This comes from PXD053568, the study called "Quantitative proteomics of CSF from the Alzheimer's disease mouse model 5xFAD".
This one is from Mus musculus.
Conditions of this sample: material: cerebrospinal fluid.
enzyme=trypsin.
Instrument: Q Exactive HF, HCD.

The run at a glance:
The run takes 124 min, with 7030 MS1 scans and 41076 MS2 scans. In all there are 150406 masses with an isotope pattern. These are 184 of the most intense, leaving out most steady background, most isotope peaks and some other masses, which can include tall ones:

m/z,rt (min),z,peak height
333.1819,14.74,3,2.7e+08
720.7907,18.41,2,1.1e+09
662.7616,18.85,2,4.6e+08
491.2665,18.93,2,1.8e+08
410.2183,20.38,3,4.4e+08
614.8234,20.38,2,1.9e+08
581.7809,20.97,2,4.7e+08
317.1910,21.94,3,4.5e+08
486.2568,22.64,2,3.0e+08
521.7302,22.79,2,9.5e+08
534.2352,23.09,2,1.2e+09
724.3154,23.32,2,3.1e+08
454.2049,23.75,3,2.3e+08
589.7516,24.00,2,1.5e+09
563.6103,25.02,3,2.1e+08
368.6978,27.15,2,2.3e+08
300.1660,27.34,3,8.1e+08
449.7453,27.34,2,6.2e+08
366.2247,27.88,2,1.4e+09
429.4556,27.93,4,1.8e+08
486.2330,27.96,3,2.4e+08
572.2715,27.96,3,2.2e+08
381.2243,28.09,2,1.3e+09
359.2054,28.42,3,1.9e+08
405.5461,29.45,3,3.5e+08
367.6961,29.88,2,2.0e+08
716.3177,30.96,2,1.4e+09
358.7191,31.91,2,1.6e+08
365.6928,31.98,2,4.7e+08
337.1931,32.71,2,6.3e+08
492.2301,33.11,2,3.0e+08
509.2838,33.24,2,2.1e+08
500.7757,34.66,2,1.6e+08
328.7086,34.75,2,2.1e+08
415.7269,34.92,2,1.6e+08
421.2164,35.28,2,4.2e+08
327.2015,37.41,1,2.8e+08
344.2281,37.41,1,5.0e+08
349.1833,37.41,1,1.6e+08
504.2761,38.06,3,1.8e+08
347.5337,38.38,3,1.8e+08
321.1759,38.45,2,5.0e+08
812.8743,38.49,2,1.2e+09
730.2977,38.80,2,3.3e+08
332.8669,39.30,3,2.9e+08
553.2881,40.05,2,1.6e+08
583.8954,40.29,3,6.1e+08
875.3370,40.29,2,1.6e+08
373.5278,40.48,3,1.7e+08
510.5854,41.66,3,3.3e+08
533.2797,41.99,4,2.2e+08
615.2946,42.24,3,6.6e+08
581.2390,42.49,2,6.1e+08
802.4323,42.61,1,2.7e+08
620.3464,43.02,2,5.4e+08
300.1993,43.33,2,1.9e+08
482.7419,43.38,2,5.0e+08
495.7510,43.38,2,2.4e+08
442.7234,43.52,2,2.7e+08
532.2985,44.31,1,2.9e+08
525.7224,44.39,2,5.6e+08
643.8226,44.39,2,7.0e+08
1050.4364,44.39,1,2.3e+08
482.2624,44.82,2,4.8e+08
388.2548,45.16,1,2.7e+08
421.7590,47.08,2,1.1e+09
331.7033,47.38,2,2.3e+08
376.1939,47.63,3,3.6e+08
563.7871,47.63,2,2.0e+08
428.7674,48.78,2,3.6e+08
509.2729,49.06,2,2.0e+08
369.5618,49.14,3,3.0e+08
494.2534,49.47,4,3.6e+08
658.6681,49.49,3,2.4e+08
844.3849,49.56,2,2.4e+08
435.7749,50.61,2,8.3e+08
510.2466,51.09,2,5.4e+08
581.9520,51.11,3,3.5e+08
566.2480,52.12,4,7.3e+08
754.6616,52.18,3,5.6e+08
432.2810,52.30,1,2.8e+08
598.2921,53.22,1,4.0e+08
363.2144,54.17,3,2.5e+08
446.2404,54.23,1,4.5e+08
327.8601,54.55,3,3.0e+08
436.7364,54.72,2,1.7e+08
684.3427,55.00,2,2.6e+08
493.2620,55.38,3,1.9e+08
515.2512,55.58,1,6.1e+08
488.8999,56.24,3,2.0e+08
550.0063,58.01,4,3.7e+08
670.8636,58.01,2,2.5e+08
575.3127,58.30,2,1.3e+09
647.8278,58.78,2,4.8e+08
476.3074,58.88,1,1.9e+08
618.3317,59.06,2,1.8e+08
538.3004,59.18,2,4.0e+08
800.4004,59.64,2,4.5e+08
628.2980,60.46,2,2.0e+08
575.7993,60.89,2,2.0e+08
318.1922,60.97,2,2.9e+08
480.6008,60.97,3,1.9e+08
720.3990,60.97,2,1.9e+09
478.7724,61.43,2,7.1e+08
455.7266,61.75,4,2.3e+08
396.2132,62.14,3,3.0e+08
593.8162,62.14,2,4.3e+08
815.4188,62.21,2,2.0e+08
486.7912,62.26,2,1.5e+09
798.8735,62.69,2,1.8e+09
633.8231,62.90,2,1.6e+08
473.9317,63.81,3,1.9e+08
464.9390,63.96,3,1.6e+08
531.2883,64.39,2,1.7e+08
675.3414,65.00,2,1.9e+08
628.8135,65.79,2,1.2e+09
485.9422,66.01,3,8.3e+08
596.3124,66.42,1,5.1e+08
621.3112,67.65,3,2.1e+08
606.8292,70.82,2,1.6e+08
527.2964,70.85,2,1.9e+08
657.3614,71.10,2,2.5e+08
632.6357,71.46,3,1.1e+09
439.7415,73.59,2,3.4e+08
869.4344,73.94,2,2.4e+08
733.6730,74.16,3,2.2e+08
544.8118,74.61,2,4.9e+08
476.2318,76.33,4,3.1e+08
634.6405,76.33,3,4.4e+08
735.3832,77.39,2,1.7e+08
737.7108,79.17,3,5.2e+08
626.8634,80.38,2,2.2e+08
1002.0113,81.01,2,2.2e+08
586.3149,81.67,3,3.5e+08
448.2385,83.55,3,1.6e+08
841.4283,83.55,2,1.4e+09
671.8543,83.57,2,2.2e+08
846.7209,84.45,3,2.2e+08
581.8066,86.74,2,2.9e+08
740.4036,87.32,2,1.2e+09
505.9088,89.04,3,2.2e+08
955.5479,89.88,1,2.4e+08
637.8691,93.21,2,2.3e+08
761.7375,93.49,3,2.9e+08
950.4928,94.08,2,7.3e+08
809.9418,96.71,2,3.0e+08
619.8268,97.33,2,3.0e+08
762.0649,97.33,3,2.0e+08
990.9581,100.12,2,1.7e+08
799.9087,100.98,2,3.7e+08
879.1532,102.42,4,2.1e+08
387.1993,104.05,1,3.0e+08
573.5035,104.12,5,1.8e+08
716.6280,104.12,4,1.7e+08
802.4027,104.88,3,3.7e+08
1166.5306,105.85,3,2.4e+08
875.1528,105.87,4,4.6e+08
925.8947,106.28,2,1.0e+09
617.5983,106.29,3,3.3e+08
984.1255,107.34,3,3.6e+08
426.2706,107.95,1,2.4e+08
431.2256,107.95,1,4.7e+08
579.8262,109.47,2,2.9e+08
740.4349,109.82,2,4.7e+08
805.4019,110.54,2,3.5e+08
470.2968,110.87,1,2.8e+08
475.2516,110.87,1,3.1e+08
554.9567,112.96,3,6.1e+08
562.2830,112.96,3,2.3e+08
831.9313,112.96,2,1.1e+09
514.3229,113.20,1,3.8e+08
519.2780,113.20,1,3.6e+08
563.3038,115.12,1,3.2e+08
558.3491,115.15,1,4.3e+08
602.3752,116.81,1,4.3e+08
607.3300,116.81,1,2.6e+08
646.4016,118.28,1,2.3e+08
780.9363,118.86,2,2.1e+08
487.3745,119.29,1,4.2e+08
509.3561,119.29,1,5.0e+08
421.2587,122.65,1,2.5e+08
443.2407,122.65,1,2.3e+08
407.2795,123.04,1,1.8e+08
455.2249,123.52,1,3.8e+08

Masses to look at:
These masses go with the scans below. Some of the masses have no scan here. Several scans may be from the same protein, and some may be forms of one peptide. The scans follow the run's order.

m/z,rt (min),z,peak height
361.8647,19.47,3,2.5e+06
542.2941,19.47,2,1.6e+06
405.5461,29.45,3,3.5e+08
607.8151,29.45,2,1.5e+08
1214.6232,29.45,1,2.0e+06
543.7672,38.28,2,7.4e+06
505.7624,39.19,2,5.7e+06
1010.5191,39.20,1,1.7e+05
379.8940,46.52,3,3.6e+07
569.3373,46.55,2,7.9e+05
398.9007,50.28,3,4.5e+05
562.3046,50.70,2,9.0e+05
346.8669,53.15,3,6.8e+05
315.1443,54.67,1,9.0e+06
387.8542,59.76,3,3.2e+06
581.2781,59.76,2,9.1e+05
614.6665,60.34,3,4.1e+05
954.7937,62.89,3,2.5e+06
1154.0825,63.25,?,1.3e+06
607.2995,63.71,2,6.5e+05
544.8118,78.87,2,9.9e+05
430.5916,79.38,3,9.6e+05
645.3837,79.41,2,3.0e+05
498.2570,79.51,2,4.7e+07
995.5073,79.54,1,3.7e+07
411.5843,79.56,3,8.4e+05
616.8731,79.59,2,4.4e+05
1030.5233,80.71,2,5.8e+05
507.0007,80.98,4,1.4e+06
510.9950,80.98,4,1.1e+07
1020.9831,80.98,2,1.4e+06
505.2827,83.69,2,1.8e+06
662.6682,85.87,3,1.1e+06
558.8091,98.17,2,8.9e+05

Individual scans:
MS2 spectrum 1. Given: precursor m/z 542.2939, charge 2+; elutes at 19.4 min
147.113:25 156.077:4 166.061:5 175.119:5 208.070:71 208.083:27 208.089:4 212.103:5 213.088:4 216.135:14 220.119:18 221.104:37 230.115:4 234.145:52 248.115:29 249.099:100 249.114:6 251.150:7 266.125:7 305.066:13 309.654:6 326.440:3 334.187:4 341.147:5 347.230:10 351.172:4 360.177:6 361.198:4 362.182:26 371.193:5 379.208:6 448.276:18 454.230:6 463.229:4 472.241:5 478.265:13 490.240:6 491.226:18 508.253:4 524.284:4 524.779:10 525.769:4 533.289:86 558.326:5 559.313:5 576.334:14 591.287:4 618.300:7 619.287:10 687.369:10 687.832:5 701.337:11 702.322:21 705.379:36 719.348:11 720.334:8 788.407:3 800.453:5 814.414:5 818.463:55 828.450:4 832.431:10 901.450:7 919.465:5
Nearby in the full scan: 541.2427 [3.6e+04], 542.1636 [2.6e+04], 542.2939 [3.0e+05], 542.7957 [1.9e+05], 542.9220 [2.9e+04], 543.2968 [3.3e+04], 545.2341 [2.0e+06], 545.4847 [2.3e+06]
Call: QHLEQTLSK, 99%
Source protein: Alpha-1-antitrypsin 1-3 (Serpina1c, Q00896) (or a close relative)
Matched peaks: y1 at 147.11; int(QT-H2O) at 212.10; y2-H2O at 216.14; int(QT) at 230.12; y2 at 234.15; b2-H2O at 248.12; b2-NH3 at 249.10; int(HL) at 251.15; b2 at 266.13; b5-H2O^2 at 309.65; y3 at 347.23; b6-H2O^2 at 360.18; b3-H2O at 361.20; b3-NH3 at 362.18; int(LEQ) at 371.19; b3 at 379.21; y4 at 448.28; int(LEQT) at 472.24; y8^2 at 478.27; b4-H2O at 490.24; b4-NH3 at 491.23; b4 at 508.25; precursor-H2O^2 at 533.29; y5-H2O at 558.33; y5-NH3 at 559.31; y5 at 576.33; b5-H2O at 618.30; b5-NH3 at 619.29; y6-H2O at 687.37; y6 at 705.38; b6-H2O at 719.35; b6-NH3 at 720.33; y7-H2O at 800.45; y7 at 818.46; b7-H2O at 832.43; b8-H2O at 919.47

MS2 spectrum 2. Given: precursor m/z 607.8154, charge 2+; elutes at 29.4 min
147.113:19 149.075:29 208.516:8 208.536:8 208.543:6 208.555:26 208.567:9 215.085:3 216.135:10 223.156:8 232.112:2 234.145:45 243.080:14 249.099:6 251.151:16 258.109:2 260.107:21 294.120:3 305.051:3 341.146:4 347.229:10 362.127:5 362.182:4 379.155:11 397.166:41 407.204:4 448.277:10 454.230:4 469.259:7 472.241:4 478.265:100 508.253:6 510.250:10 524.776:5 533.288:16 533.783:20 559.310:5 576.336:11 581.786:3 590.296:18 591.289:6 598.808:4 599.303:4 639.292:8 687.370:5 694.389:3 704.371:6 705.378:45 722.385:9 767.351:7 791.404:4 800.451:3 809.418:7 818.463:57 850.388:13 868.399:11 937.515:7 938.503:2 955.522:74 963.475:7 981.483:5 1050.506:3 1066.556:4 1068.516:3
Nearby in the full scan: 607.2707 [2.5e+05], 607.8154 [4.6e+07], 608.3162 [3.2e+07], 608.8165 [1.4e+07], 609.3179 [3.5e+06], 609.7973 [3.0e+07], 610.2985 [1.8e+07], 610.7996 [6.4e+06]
Against scan 1, this peptide measures about 131.04 Da heavier. Recurring here: scan 1's y1, y2, y3, y4, y5, y6, y7 and y8^2. Shifted by that mass: scan 1's b2 to 397.17 (b3 here), b3 to 510.25 (b4 here), b4 to 639.29 (b5 here).
Call: MQHLEQTLSK, 99%
Source protein: Alpha-1-antitrypsin 1-3 (Serpina1c, Q00896) (or a close relative)
Matched peaks: y1 at 147.11; y2-H2O at 216.14; int(HL-CO) at 223.16; a2 at 232.11; y2 at 234.15; b2-NH3 at 243.08; int(HL) at 251.15; int(EQ) at 258.11; b2 at 260.11; y3 at 347.23; b3-H2O at 379.16; b3 at 397.17; y4 at 448.28; y8-H2O^2 at 469.26; int(LEQT) at 472.24; y8^2 at 478.27; int(QHLE) at 508.25; b4 at 510.25; y9-H2O^2 at 533.29; y9-NH3^2 at 533.78; y5-NH3 at 559.31; y5 at 576.34; precursor-H2O^2 at 598.81; precursor-NH3^2 at 599.30; b5 at 639.29; y6-H2O at 687.37; y6 at 705.38; b6 at 767.35; y7-H2O at 800.45; y7 at 818.46; b7-H2O at 850.39; b7 at 868.40; y8-H2O at 937.52; y8-NH3 at 938.50; y8 at 955.52; b8-H2O at 963.48; b8 at 981.48; b9-H2O at 1050.51; y9-NH3 at 1066.56; b9 at 1068.52

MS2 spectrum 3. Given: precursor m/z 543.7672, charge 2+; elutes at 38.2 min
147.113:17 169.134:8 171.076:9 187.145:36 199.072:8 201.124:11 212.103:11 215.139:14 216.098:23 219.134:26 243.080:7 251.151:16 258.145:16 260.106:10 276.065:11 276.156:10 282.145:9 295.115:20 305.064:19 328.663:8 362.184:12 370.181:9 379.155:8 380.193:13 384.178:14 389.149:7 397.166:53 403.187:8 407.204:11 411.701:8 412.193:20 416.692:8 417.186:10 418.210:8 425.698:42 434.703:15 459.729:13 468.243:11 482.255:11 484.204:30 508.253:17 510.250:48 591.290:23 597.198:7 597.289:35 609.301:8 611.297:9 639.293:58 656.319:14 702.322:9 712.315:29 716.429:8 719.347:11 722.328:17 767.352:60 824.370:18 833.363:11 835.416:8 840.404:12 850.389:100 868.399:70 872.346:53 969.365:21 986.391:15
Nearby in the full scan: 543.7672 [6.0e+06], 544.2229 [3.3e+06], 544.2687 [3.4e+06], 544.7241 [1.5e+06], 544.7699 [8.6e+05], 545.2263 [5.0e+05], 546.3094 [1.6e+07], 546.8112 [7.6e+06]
Relative to scan 2, this peptide measures about 128.10 Da lighter. The peaks in common include that scan's b2, b3, b4, b5, b6 and b7. Shifted by that mass: scan 2's y3 to 219.13 (y2 here).
Call: MQHLEQTLS, 99%
Source protein: Alpha-1-antitrypsin 1-3 (Serpina1c, Q00896) (or a close relative)
Matched peaks: int(TL-CO) at 187.15; y2-H2O at 201.12; int(TL) at 215.14; y2 at 219.13; b2-NH3 at 243.08; int(HL) at 251.15; b2 at 260.11; int(HLE-H2O) at 362.18; b3-H2O at 379.16; int(HLE) at 380.19; b6^2 at 384.18; b3 at 397.17; b7-H2O^2 at 425.70; b7^2 at 434.70; a4 at 482.26; int(QHLE) at 508.25; b4 at 510.25; a5 at 611.30; b5 at 639.29; b6 at 767.35; a7 at 840.40; b7-H2O at 850.39; b7 at 868.40

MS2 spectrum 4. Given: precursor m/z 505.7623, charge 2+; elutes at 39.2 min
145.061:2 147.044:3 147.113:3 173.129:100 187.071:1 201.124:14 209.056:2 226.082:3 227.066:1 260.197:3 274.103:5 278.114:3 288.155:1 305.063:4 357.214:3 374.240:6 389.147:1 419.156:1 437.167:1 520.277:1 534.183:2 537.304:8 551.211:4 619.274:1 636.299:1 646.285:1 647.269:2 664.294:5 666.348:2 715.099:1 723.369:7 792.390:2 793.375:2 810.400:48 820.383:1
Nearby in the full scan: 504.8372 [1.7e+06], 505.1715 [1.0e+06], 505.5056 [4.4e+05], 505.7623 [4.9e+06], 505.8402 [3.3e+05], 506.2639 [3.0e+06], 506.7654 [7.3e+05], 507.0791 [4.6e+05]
Call: SISGEYNLK, 99%
Source protein: Alpha-1-antitrypsin 1-3 (Serpina1c, Q00896) (or a close relative)
Matched peaks: int(SG) at 145.06; y1 at 147.11; a2 at 173.13; int(GE) at 187.07; b2 at 201.12; y2 at 260.20; int(SGE) at 274.10; int(YN) at 278.11; b3 at 288.16; y3-NH3 at 357.21; y3 at 374.24; int(SGEY) at 437.17; y4-NH3 at 520.28; y4 at 537.30; b6-H2O at 619.27; y5 at 666.35; y6 at 723.37; y7-H2O at 792.39; y7-NH3 at 793.38; y7 at 810.40

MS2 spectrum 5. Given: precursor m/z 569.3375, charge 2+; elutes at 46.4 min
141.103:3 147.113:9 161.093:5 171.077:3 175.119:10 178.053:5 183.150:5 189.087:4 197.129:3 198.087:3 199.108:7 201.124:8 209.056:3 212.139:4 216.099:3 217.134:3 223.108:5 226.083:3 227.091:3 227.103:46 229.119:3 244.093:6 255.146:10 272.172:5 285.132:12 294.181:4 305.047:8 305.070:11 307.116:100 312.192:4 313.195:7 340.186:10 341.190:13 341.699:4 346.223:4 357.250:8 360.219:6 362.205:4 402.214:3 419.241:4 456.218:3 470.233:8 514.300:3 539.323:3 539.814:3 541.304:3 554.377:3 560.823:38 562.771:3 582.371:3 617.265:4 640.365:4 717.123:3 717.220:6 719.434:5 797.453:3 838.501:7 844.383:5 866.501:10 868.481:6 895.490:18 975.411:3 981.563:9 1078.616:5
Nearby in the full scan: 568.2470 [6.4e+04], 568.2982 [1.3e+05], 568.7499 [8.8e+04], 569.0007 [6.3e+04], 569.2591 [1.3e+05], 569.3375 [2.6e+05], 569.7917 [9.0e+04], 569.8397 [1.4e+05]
Call: RLAQIHFPR, 99%
Source protein: Alpha-1-antitrypsin 1-3 (Serpina1c, Q00896) (or a close relative)
Matched peaks: y1 at 175.12; y2-NH3 at 255.15; y2 at 272.17; b6^2 at 360.22; y3-NH3 at 402.21; y3 at 419.24; a5 at 554.38; precursor-NH3^2 at 560.82; b5 at 582.37; b6 at 719.43; a7 at 838.50; b7 at 866.50; y7 at 868.48; y8 at 981.56

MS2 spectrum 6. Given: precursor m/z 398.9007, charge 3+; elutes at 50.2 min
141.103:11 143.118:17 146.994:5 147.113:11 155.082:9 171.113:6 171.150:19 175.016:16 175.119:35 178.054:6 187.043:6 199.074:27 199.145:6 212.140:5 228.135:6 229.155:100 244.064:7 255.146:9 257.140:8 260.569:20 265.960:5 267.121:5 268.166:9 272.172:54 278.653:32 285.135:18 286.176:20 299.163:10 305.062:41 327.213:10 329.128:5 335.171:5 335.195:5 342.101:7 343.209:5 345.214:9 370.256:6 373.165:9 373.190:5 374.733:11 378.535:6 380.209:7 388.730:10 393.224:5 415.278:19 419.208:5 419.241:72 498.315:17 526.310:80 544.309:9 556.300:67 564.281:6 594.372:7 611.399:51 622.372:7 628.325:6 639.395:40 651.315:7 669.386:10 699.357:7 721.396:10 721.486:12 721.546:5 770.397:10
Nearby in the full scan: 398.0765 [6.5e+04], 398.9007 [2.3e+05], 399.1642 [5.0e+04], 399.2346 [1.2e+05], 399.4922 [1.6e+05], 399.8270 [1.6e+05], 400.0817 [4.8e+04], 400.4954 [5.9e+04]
Against scan 5, the neutral mass is about 57.02 Da heavier. Shared peaks include scan 5's y1, y2 and y3. Moved by the same mass, divided by the ion's charge: that scan's b5 to 639.40, b6^2 to 388.73.
Call: (+57.02)-RLAQIHFPR, 50%
Source protein: Alpha-1-antitrypsin 1-3 (Serpina1c, Q00896) (or a close relative), if the peptide is right
Matched peaks: y1 at 175.12; y2-NH3 at 255.15; int(HF-CO) at 257.14; y2 at 272.17; y4^2 at 278.65; int(HF) at 285.14; b2 at 327.21; y5^2 at 335.20; a3 at 370.26; b6^2 at 388.73; precursor-NH3^3 at 393.22; y3 at 419.24; a4 at 498.32; b4 at 526.31; y4 at 556.30; a5 at 611.40; b5-NH3 at 622.37; b5 at 639.40; y5 at 669.39

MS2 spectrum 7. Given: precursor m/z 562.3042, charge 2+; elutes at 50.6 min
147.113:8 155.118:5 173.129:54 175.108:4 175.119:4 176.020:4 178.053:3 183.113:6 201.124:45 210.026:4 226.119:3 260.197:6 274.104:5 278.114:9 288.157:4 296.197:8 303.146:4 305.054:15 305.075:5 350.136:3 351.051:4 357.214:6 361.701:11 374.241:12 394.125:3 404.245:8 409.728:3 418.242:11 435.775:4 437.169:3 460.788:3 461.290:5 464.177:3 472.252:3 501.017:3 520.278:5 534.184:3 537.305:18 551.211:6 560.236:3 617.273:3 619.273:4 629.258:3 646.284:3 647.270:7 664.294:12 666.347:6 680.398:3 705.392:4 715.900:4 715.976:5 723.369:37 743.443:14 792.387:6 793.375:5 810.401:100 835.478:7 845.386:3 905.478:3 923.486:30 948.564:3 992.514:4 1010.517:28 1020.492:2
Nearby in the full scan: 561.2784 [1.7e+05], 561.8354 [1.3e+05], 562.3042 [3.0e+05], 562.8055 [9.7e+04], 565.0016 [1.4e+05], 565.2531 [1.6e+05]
Compared with scan 4, this peptide measures about 113.08 Da heavier. The peaks in common include that scan's y1, y2, y3, y4, y5, y6 and y7.
Call: LSISGEYNLK, 99%
Source protein: Alpha-1-antitrypsin 1-3 (Serpina1c, Q00896) (or a close relative)
Matched peaks: y1 at 147.11; a2 at 173.13; b2-H2O at 183.11; b2 at 201.12; y2 at 260.20; int(SGE) at 274.10; int(YN) at 278.11; int(SIS) at 288.16; b3-H2O at 296.20; int(GEY) at 350.14; y3-NH3 at 357.21; y3 at 374.24; int(SGEY) at 437.17; int(GEYN) at 464.18; y4-NH3 at 520.28; y4 at 537.31; y5 at 666.35; y6 at 723.37; y7-H2O at 792.39; y7-NH3 at 793.38; y7 at 810.40; y8-H2O at 905.48; y8 at 923.49; y9-H2O at 992.51; y9 at 1010.52

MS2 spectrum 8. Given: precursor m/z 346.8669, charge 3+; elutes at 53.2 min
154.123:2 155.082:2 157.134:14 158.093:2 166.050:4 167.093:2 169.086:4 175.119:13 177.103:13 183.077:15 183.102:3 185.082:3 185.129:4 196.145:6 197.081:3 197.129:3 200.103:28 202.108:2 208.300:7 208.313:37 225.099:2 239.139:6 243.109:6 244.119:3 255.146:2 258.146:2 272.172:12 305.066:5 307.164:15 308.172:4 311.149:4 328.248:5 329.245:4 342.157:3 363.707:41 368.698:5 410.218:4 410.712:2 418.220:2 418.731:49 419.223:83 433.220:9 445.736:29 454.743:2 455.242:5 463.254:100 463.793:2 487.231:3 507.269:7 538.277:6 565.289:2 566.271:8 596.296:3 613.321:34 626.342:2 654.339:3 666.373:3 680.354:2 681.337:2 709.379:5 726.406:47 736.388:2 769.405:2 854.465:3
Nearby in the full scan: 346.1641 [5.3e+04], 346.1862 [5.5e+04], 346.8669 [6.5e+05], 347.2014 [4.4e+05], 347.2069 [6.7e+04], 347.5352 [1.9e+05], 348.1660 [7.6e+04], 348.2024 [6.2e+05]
Call: LAQIH(+57.02)FPR, 75%
Source protein: Alpha-1-antitrypsin 1-3 (Serpina1c, Q00896) (or a close relative), if the peptide is right
Matched peaks: a2 at 157.13; y1-NH3 at 158.09; y1 at 175.12; b2 at 185.13; int(AQ) at 200.10; y2-NH3 at 255.15; y2 at 272.17; y4^2 at 307.16; int(IH(+57.02)) at 308.17; int(H(+57.02)F) at 342.16; y5^2 at 363.71; y6-NH3^2 at 419.22; y7-NH3^2 at 454.74; int(IH(+57.02)F) at 455.24; y7^2 at 463.25; int(AQIH(+57.02)) at 507.27; y4-NH3 at 596.30; y4 at 613.32; y5-NH3 at 709.38; y5 at 726.41; y6 at 854.47

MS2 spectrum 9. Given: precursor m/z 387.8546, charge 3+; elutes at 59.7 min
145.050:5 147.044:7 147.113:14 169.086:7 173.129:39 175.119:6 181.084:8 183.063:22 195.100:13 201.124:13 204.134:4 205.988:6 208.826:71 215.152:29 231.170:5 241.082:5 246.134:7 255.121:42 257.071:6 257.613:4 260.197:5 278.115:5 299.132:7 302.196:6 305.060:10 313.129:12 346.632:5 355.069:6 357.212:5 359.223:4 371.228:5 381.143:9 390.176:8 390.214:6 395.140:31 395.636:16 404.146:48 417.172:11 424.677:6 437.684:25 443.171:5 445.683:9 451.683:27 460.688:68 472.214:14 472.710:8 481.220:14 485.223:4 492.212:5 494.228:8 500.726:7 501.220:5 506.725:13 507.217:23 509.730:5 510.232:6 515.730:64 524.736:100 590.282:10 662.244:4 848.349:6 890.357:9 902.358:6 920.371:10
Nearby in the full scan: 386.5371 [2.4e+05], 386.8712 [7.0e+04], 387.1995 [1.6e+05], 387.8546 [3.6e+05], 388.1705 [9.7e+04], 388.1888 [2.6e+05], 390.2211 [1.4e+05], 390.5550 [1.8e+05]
Relative to scan 7, this peptide measures about 37.95 Da heavier. Shared peaks include scan 7's b2, y1 and y2. Moved by the same mass: scan 7's y7 to 848.35.
Call: LSISGEYNLK + a calcium ion in place of two protons (+37.947 Da) (site open), 90%
Source protein: Alpha-1-antitrypsin 1-3 (Serpina1c, Q00896) (or a close relative)
Matched peaks: y1 at 147.11; a2 at 173.13; b2 at 201.12; y2 at 260.20; y3-NH3 at 357.21; y7^2 at 424.68; y8-H2O^2 at 472.21; y8-NH3^2 at 472.71; y8^2 at 481.22; y9-H2O^2 at 515.73; y9^2 at 524.74; y7 at 848.35; b8 at 902.36

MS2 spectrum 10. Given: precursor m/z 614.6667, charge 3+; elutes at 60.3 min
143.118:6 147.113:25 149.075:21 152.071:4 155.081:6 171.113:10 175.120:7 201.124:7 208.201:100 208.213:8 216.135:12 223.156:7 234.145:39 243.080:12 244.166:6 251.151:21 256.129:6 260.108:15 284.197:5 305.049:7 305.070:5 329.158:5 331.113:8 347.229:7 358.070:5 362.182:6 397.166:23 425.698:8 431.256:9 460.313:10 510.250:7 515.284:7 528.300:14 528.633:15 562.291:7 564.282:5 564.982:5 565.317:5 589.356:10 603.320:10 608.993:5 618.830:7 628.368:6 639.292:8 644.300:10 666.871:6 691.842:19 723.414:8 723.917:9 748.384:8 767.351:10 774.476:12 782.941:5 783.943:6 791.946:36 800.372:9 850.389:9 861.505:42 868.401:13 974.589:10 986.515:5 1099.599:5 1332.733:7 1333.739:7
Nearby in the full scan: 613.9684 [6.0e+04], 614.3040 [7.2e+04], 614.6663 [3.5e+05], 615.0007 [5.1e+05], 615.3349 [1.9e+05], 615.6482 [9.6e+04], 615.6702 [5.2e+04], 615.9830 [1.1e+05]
Relative to scan 2, the neutral mass is about 627.36 Da heavier. Recurring here: scan 2's b3, b4, b5, b6, b7, y1, y2 and y3. Moved by the same mass, divided by the ion's charge: scan 2's y6 to 1332.73 (y11 here), y8^2 to 791.95 (y13^2 here).
Call: MQHLEQTLSK(+57.02)ELISK, 80%; alternatively MQHLEQTLSKE(+57.02)LISK, 5%
The peaks do not settle the modification site.
Source protein: Alpha-1-antitrypsin 1-3 (Serpina1c, Q00896) (or a close relative)
Matched peaks for the first candidate: y1 at 147.11; int(LS) at 201.12; y2-H2O at 216.14; int(HL-CO) at 223.16; y2 at 234.15; b2-NH3 at 243.08; int(HL) at 251.15; b2 at 260.11; y3 at 347.23; b3 at 397.17; b7-H2O^2 at 425.70; y7^2 at 431.26; y4 at 460.31; b4 at 510.25; int(LSK(+57.02)E) at 515.28; y13^3 at 528.30; y13^3 M+1 at 528.63; y5 at 589.36; precursor-NH3^3 at 608.99; b5 at 639.29; y11^2 at 666.87; b11^2 at 691.84; y12^2 at 723.41; y12^2 M+1 at 723.92; b12^2 at 748.38; b6 at 767.35; y6 at 774.48; y13-H2O^2 at 782.94; y13^2 at 791.95; b7-H2O at 850.39; y7 at 861.51; b7 at 868.40; y8 at 974.59; y11 at 1332.73; y11 M+1 at 1333.74

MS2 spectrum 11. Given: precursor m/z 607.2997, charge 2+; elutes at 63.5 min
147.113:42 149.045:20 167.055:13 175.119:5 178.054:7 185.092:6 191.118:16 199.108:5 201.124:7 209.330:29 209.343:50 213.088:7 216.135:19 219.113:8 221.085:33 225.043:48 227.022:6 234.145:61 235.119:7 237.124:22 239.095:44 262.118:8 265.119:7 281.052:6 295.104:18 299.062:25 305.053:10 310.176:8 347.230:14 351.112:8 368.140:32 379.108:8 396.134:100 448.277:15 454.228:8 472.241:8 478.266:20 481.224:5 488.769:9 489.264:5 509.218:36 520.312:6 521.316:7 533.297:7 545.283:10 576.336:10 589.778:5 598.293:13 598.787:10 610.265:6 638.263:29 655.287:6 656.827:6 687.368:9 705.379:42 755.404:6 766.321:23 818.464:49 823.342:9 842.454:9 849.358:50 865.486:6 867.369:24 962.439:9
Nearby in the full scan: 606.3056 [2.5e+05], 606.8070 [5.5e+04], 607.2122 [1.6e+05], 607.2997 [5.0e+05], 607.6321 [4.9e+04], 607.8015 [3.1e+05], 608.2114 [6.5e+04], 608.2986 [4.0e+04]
Relative to scan 2, the neutral mass is about 1.03 Da lighter. The peaks in common include scan 2's y1, y2, y3, y4, y5, y6, y7 and y8^2. Shifted by that mass: that scan's b3 to 396.13, b4 to 509.22, b5 to 638.26, b6 to 766.32, b7 to 867.37.
Call: M(+15.99)Q(-17.03)HLEQTLSK, 90%
Source protein: Alpha-1-antitrypsin 1-3 (Serpina1c, Q00896) (or a close relative)
Matched peaks: y1 at 147.11; int(LS) at 201.12; y2-H2O at 216.14; y2 at 234.15; y3 at 347.23; a3 at 368.14; b3-NH3 at 379.11; b3 at 396.13; y4 at 448.28; int(LEQT) at 472.24; y8^2 at 478.27; a4 at 481.22; b4 at 509.22; y5 at 576.34; precursor-H2O^2 at 598.29; precursor-NH3^2 at 598.79; a5 at 610.27; b5 at 638.26; y6-H2O at 687.37; y6 at 705.38; b6 at 766.32; y7 at 818.46; b7-H2O at 849.36; b7 at 867.37; b8-H2O at 962.44

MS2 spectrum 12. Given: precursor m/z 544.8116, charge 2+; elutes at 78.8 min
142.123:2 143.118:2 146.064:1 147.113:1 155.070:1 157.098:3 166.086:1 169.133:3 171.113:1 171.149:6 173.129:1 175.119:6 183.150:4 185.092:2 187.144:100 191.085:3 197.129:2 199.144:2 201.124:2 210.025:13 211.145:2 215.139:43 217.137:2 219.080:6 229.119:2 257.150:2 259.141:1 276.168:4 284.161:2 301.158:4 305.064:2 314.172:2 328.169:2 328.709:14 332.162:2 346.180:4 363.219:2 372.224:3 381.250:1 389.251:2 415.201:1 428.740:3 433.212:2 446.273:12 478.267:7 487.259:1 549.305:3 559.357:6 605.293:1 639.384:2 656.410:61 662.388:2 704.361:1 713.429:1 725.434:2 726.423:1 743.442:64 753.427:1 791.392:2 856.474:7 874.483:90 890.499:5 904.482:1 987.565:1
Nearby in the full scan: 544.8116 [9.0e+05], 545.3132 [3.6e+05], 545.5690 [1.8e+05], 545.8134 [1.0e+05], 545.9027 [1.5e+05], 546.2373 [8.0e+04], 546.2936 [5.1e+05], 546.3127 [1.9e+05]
Call: TLMSPLGITR, 99%
Source protein: Alpha-1-antitrypsin 1-3 (Serpina1c, Q00896) (or a close relative)
Matched peaks: int(LG-CO) at 143.12; int(SP-CO) at 157.10; int(LG) at 171.11; y1 at 175.12; int(PL-CO) at 183.15; int(SP) at 185.09; a2 at 187.14; int(MS-CO) at 191.09; b2-H2O at 197.13; int(PL) at 211.15; b2 at 215.14; int(MS) at 219.08; y2-NH3 at 259.14; y2 at 276.17; b3-H2O at 328.17; y6^2 at 328.71; int(LMS) at 332.16; b3 at 346.18; y7-H2O^2 at 363.22; y7^2 at 372.22; int(PLGI) at 381.25; y3 at 389.25; b4-H2O at 415.20; y8-H2O^2 at 428.74; b4 at 433.21; y4 at 446.27; y5 at 559.36; y6-NH3 at 639.38; y6 at 656.41; y7-H2O at 725.43; y7-NH3 at 726.42; y7 at 743.44; y8-H2O at 856.47; y8 at 874.48; y9 at 987.57

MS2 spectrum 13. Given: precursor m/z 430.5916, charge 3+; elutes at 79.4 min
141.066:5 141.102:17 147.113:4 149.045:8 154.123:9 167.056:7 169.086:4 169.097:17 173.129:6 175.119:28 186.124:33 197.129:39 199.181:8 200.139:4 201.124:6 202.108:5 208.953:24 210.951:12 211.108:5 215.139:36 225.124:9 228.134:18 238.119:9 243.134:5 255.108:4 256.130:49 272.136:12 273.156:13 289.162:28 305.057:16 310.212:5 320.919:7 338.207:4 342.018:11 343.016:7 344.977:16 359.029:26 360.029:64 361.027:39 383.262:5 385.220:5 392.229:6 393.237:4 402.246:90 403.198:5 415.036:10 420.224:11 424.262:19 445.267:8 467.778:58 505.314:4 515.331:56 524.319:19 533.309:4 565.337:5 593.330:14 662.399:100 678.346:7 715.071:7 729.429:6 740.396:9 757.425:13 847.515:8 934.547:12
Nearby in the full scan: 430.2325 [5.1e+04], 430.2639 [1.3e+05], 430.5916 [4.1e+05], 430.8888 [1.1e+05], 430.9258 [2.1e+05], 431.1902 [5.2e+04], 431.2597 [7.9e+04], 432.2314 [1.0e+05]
Call: ELISK(+57.02)FLLNR, 90%
Source protein: Alpha-1-antitrypsin 1-3 (Serpina1c, Q00896) (or a close relative)
Matched peaks: int(IS-CO) at 173.13; y1 at 175.12; int(LN-CO) at 200.14; int(IS) at 201.12; a2 at 215.14; b2-H2O at 225.12; int(LN) at 228.13; b2 at 243.13; y2-NH3 at 272.14; int(SK(+57.02)) at 273.16; y2 at 289.16; b3-H2O at 338.21; y3-NH3 at 385.22; y3 at 402.25; int(SK(+57.02)F) at 420.22; y6^2 at 424.26; y7^2 at 467.78; y4 at 515.33; y8^2 at 524.32; int(ISK(+57.02)F) at 533.31; y5 at 662.40; b6-H2O at 757.43; y6 at 847.52; y7 at 934.55

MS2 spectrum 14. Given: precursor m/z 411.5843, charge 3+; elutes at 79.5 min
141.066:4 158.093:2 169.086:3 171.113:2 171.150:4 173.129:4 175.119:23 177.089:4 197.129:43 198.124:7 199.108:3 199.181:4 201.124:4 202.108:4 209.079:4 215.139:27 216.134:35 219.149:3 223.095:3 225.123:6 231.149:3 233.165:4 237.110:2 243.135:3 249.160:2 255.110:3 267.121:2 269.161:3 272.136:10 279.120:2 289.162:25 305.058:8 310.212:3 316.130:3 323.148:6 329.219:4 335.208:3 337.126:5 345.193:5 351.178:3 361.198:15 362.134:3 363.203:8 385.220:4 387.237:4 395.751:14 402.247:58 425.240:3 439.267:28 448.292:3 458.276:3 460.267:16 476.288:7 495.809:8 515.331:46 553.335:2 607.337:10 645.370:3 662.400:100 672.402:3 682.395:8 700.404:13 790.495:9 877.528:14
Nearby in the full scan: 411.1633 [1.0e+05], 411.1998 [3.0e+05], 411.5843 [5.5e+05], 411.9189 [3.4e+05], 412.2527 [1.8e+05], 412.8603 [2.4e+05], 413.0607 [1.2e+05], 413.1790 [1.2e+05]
Compared with scan 13, the neutral mass is about 57.02 Da lighter. The peaks in common include that scan's b2, y1, y2, y3, y4 and y5. Shifted by that mass, divided by the ion's charge: scan 13's y6 to 790.50, y6^2 to 395.75, y7 to 877.53, y7^2 to 439.27, y8^2 to 495.81.
Call: ELISKFLLNR, 99%
Source protein: Alpha-1-antitrypsin 1-3 (Serpina1c, Q00896) (or a close relative)
Matched peaks: y1-NH3 at 158.09; int(IS-CO) at 173.13; y1 at 175.12; int(SK-H2O) at 198.12; int(IS) at 201.12; a2 at 215.14; int(SK) at 216.13; b2-H2O at 225.12; b2 at 243.14; y2-NH3 at 272.14; y2 at 289.16; int(ISK) at 329.22; int(SKF-H2O) at 345.19; int(SKF) at 363.20; y3-NH3 at 385.22; y6-NH3^2 at 387.24; y6^2 at 395.75; y3 at 402.25; b4-H2O at 425.24; y7^2 at 439.27; int(ISKF) at 476.29; y8^2 at 495.81; y4 at 515.33; b5-H2O at 553.34; y5-NH3 at 645.37; y5 at 662.40; b6-H2O at 700.40; y6 at 790.50; y7 at 877.53

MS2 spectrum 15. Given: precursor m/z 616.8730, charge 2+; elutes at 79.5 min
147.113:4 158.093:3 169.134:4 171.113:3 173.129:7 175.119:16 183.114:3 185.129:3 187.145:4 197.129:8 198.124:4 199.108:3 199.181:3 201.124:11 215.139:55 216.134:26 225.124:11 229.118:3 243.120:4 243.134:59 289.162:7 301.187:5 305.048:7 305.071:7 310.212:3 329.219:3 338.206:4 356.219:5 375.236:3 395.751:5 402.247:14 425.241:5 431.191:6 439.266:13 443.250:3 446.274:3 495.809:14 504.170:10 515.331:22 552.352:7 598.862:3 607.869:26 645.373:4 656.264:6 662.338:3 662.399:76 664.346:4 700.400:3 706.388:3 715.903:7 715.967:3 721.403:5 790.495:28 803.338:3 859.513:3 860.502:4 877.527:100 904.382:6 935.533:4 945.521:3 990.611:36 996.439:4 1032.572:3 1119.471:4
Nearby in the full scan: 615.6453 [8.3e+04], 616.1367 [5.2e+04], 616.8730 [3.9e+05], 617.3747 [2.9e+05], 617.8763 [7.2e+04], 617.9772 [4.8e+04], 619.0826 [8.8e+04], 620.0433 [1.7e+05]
The same neutral mass as scan 14, at another charge and at about the same time. The peaks in common include that scan's y3, y4, y5, y6, y6^2, y7, y7^2 and y8^2.
Call: ELISKFLLNR, 99%
Source protein: Alpha-1-antitrypsin 1-3 (Serpina1c, Q00896) (or a close relative)
Matched peaks: y1-NH3 at 158.09; int(IS-CO) at 173.13; y1 at 175.12; int(IS-H2O) at 183.11; int(SK-H2O) at 198.12; int(IS) at 201.12; a2 at 215.14; int(SK) at 216.13; b2-H2O at 225.12; b2 at 243.13; y2 at 289.16; int(ISK) at 329.22; b3-H2O at 338.21; b3 at 356.22; y6^2 at 395.75; y3 at 402.25; b4-H2O at 425.24; y7^2 at 439.27; b4 at 443.25; y8^2 at 495.81; y4 at 515.33; y9^2 at 552.35; precursor-H2O^2 at 607.87; y5-NH3 at 645.37; y5 at 662.40; b6-H2O at 700.40; y6 at 790.50; y7-H2O at 859.51; y7-NH3 at 860.50; y7 at 877.53; y8 at 990.61

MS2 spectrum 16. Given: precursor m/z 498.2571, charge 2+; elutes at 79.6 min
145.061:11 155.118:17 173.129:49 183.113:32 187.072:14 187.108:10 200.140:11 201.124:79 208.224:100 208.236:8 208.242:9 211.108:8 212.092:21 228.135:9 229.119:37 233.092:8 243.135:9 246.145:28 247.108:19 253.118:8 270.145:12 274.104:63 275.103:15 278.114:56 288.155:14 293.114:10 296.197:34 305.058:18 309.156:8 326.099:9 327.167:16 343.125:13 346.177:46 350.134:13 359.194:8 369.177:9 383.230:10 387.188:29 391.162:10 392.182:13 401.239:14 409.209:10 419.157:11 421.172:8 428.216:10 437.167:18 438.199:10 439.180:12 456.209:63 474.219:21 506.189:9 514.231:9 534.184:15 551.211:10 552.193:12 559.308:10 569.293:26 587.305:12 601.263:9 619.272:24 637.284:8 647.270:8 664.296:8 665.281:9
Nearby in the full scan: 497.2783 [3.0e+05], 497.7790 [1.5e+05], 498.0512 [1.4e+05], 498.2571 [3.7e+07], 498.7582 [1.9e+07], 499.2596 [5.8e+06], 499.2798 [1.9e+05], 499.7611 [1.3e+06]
Against scan 7, the neutral mass is about 128.09 Da lighter. Shared peaks include that scan's b2. Shifted by that mass: that scan's y3 to 246.15 (y2 here), y4 to 409.21 (y3 here).
Call: LSISGEYNL, 98%
Source protein: Alpha-1-antitrypsin 1-3 (Serpina1c, Q00896) (or a close relative)
Matched peaks: a2 at 173.13; b2-H2O at 183.11; b2 at 201.12; y2-H2O at 228.14; y2-NH3 at 229.12; y2 at 246.15; int(SIS-H2O) at 270.15; int(SGE) at 274.10; int(SIS) at 288.16; b3-H2O at 296.20; int(GEY) at 350.13; b4-H2O at 383.23; int(ISGE) at 387.19; y3-NH3 at 392.18; b4 at 401.24; y3 at 409.21; int(SGEY) at 437.17; a6 at 559.31; b6-H2O at 569.29; b6 at 587.31; y6-H2O at 664.30; y6-NH3 at 665.28

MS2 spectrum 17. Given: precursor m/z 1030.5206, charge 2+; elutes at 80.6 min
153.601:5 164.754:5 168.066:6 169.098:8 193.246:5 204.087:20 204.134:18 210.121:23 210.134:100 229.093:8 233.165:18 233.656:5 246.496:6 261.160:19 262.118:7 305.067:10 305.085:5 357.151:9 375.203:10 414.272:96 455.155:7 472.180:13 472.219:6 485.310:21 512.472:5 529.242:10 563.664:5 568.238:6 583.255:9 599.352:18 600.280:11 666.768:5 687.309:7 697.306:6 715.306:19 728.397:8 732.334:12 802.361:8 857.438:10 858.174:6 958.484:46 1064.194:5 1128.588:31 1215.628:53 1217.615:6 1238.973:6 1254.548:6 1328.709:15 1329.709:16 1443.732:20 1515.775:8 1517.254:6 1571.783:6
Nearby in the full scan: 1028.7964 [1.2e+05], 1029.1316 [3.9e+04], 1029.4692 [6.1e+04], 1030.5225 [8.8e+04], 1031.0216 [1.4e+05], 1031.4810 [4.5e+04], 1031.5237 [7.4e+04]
Call: unknown

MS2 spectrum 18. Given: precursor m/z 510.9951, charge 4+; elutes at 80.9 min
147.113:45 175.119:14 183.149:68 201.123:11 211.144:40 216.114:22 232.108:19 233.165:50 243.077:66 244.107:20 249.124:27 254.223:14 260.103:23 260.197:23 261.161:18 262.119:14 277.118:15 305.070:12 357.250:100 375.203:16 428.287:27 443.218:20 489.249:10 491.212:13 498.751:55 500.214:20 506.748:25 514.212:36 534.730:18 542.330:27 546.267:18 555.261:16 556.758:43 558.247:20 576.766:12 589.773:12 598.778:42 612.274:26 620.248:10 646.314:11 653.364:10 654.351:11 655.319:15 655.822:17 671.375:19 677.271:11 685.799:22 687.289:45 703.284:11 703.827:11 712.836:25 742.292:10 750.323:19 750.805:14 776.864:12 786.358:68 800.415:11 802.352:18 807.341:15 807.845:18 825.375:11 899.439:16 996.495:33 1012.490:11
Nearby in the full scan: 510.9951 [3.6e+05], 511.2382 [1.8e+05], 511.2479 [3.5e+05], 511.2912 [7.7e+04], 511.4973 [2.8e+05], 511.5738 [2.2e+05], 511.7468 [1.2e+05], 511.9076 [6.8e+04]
Call: none found

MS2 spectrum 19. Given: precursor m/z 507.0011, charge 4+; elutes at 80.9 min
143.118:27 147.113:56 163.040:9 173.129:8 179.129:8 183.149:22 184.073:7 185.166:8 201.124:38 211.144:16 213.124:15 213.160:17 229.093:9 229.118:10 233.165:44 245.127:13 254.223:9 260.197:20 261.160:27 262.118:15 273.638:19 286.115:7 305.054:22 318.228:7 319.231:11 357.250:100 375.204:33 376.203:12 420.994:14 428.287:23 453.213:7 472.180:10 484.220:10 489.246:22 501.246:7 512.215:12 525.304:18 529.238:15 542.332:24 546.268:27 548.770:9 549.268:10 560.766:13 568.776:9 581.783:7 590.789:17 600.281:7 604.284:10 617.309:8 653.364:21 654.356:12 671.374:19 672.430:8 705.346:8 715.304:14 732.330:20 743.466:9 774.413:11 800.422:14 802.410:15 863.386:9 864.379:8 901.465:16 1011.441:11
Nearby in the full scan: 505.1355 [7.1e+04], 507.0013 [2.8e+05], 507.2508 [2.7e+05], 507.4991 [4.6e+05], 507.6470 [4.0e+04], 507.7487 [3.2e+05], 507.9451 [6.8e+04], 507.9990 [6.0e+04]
Call: unidentified

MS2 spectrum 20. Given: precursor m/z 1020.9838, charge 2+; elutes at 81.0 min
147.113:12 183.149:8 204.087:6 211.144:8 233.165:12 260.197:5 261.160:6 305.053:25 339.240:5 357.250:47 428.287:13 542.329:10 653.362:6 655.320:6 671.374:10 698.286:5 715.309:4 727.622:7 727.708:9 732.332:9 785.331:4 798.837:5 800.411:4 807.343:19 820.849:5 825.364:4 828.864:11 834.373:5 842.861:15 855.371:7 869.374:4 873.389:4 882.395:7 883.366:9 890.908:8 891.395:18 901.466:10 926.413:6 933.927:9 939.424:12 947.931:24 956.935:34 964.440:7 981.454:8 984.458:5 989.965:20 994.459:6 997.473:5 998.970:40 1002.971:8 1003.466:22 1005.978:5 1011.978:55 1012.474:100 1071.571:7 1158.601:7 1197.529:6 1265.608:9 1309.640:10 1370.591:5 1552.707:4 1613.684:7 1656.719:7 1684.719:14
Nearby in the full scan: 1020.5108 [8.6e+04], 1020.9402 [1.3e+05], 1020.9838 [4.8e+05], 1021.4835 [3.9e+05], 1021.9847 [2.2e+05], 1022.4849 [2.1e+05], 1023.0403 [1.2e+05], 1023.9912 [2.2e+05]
Call: unassigned

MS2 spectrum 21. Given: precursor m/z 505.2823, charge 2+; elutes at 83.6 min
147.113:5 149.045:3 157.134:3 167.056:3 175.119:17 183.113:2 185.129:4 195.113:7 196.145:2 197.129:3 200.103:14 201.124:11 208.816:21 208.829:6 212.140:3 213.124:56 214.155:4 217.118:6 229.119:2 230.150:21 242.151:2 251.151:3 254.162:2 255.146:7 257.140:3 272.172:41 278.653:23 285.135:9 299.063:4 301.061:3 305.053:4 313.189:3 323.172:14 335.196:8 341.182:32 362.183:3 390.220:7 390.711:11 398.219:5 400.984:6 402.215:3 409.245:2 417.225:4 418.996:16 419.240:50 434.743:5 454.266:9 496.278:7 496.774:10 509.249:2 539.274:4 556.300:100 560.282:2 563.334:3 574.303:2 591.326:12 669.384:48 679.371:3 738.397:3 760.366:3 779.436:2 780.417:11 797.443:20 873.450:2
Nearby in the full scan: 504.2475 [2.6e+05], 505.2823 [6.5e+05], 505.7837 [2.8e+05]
Compared with scan 5, this peptide measures about 128.11 Da lighter. Shared peaks include scan 5's y1, y2 and y3. Moved by the same mass: scan 5's b5 to 454.27 (b4 here), b6 to 591.33 (b5 here), b7 to 738.40 (b6 here).
Call: (+27.99)-LAQIHFPR, 90%
Source protein: Alpha-1-antitrypsin 1-3 (Serpina1c, Q00896) (or a close relative)
Matched peaks: y1 at 175.12; a2 at 185.13; b2-H2O at 195.11; int(AQ) at 200.10; b2 at 213.12; int(QI-CO) at 214.16; int(QI) at 242.15; int(IH) at 251.15; y2-H2O at 254.16; y2-NH3 at 255.15; int(HF-CO) at 257.14; y2 at 272.17; y4^2 at 278.65; int(HF) at 285.14; a3 at 313.19; b3-H2O at 323.17; y5^2 at 335.20; b3 at 341.18; y6-NH3^2 at 390.71; int(IHF) at 398.22; y3-NH3 at 402.22; y3 at 419.24; y7^2 at 434.74; b4 at 454.27; precursor-H2O^2 at 496.28; precursor-NH3^2 at 496.77; y4-NH3 at 539.27; y4 at 556.30; a5 at 563.33; b5-NH3 at 574.30; b5 at 591.33; y5 at 669.38; b6 at 738.40; y6-NH3 at 780.42; y6 at 797.44

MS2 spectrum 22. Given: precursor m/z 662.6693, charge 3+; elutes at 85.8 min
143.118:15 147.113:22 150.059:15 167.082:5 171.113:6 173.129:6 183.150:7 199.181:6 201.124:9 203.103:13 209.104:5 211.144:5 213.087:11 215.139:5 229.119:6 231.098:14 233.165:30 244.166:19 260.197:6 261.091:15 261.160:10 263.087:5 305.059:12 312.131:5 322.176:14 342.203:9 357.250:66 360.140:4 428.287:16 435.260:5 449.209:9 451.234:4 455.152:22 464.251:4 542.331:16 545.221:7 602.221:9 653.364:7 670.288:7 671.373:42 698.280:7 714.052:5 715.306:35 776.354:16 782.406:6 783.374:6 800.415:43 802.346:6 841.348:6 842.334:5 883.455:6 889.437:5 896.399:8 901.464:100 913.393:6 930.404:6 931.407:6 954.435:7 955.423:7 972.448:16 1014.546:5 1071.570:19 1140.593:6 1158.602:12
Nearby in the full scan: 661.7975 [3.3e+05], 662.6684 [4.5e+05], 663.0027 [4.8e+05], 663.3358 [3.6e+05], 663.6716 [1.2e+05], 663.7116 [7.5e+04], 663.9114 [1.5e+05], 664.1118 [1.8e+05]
Call: IFNN(-17.03)GADLSGITEENAPLK, 35%; alternatively IFN(-17.03)NGADLSGITEENAPLK, 35%
The peaks do not settle the modification site.
Source protein: Alpha-1-antitrypsin 1-3 (Serpina1c, Q00896) (or a close relative), if the peptide is right
Matched peaks for the first candidate: int(GI-CO) at 143.12; y1 at 147.11; int(GI) at 171.11; int(LS-CO) at 173.13; int(PL-CO) at 183.15; int(LS) at 201.12; int(TE-CO) at 203.10; int(PL) at 211.14; int(TE-H2O) at 213.09; int(IT) at 215.14; int(DL) at 229.12; int(TE) at 231.10; a2 at 233.17; y2 at 260.20; b2 at 261.16; y3 at 357.25; int(TEE) at 360.14; y4 at 428.29; y8^2 at 451.23; y5 at 542.33; y6-H2O at 653.36; y6 at 671.37; b7-NH3 at 698.28; b7 at 715.31; y7-H2O at 782.41; y7 at 800.42; y8-H2O at 883.46; y8 at 901.46; b10-H2O at 954.44; b10-NH3 at 955.42; b10 at 972.45; y9 at 1014.55; y10 at 1071.57; y11-H2O at 1140.59; y11 at 1158.60

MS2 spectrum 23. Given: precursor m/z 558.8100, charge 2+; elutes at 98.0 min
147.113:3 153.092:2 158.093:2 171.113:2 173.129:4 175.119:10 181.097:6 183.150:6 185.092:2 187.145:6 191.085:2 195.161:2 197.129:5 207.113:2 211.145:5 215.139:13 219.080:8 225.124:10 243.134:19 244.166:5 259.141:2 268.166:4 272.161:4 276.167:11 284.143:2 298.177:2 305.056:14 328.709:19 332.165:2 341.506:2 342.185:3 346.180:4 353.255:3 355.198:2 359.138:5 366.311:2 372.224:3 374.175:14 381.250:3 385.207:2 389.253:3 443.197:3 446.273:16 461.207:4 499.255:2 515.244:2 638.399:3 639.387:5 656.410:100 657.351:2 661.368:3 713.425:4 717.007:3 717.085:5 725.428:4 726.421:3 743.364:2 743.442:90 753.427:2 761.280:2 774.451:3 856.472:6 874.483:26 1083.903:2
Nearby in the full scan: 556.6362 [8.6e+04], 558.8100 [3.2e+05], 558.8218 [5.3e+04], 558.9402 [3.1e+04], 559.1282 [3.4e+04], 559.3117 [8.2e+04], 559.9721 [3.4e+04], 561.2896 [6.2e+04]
Compared with scan 12, this peptide measures about 28.00 Da heavier. Recurring here: that scan's y2, y3, y4, y6, y6^2, y7, y7^2 and y8. Moved by the same mass: that scan's b2 to 243.13, b3 to 374.18, b4 to 461.21.
Call: (+27.99)-TLMSPLGITR, 85%
Source protein: Alpha-1-antitrypsin 1-3 (Serpina1c, Q00896) (or a close relative)
Matched peaks: y1-NH3 at 158.09; int(LG) at 171.11; y1 at 175.12; int(PL-CO) at 183.15; int(SP) at 185.09; int(MS-CO) at 191.09; int(PL) at 211.15; a2 at 215.14; int(MS) at 219.08; b2-H2O at 225.12; b2 at 243.13; y2-NH3 at 259.14; int(PLG) at 268.17; int(GIT) at 272.16; y2 at 276.17; int(SPL) at 298.18; y6^2 at 328.71; int(LMS) at 332.17; a3 at 346.18; int(SPLG) at 355.20; y7^2 at 372.22; b3 at 374.18; int(PLGI) at 381.25; y3 at 389.25; b4-H2O at 443.20; y4 at 446.27; b4 at 461.21; y6-H2O at 638.40; y6-NH3 at 639.39; y6 at 656.41; y7-H2O at 725.43; y7-NH3 at 726.42; y7 at 743.44; y8-H2O at 856.47; y8 at 874.48

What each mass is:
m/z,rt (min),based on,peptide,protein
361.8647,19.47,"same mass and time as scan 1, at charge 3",QHLEQTLSK,Serpina1c (or a close relative)
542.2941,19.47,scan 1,QHLEQTLSK,Serpina1c (or a close relative)
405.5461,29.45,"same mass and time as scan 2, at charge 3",MQHLEQTLSK,Serpina1c (or a close relative)
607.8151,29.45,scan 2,MQHLEQTLSK,Serpina1c (or a close relative)
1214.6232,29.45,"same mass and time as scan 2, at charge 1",MQHLEQTLSK,Serpina1c (or a close relative)
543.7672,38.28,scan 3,MQHLEQTLS,Serpina1c (or a close relative)
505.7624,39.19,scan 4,SISGEYNLK,Serpina1c (or a close relative)
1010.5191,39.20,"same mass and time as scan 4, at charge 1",SISGEYNLK,Serpina1c (or a close relative)
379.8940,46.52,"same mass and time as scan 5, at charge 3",RLAQIHFPR,Serpina1c (or a close relative)
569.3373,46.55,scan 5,RLAQIHFPR,Serpina1c (or a close relative)
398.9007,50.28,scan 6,(+57.02)-RLAQIHFPR (uncertain),"Serpina1c (or a close relative), if the peptide is right"
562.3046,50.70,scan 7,LSISGEYNLK,Serpina1c (or a close relative)
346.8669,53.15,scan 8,LAQIH(+57.02)FPR (uncertain),"Serpina1c (or a close relative), if the peptide is right"
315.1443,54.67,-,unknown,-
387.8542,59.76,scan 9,LSISGEYNLK with a calcium ion in place of two protons (+37.947 Da) (unlocalised),Serpina1c (or a close relative)
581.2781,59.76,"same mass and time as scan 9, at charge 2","LSISGEYNLK, carrying a calcium ion in place of two protons (+37.947 Da) at an undetermined site",Serpina1c (or a close relative)
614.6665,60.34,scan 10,MQHLEQTLSK(+57.02)ELISK (site uncertain),Serpina1c (or a close relative)
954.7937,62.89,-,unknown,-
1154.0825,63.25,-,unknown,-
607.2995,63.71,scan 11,M(+15.99)Q(-17.03)HLEQTLSK,Serpina1c (or a close relative)
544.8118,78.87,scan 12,TLMSPLGITR,Serpina1c (or a close relative)
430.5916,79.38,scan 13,ELISK(+57.02)FLLNR,Serpina1c (or a close relative)
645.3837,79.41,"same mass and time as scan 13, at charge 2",ELISK(+57.02)FLLNR,Serpina1c (or a close relative)
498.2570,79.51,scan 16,LSISGEYNL,Serpina1c (or a close relative)
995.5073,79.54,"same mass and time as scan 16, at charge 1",LSISGEYNL,Serpina1c (or a close relative)
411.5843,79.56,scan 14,ELISKFLLNR,Serpina1c (or a close relative)
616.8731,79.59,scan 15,ELISKFLLNR,Serpina1c (or a close relative)
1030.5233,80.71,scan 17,unknown,-
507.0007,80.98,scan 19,unknown,-
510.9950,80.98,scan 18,unknown,-
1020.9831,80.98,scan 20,unknown,-
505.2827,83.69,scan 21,(+27.99)-LAQIHFPR,Serpina1c (or a close relative)
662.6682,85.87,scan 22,IFNN(-17.03)GADLSGITEENAPLK (only a guess),"Serpina1c (or a close relative), if the peptide is right"
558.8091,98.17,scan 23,(+27.99)-TLMSPLGITR,Serpina1c (or a close relative)

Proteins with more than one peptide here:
- Scans 1, 2, 3, 4, 5, 7, 9, 10, 11, 12, 13, 14, 15, 16, 21 and 23: 11 peptides of Alpha-1-antitrypsin 1-3 (Serpina1c, Q00896). These scans cover residues 278-297 and 300-328 of its 412 residues. Each could also come from a close relative. Scans 6, 8 and 22 may belong here too.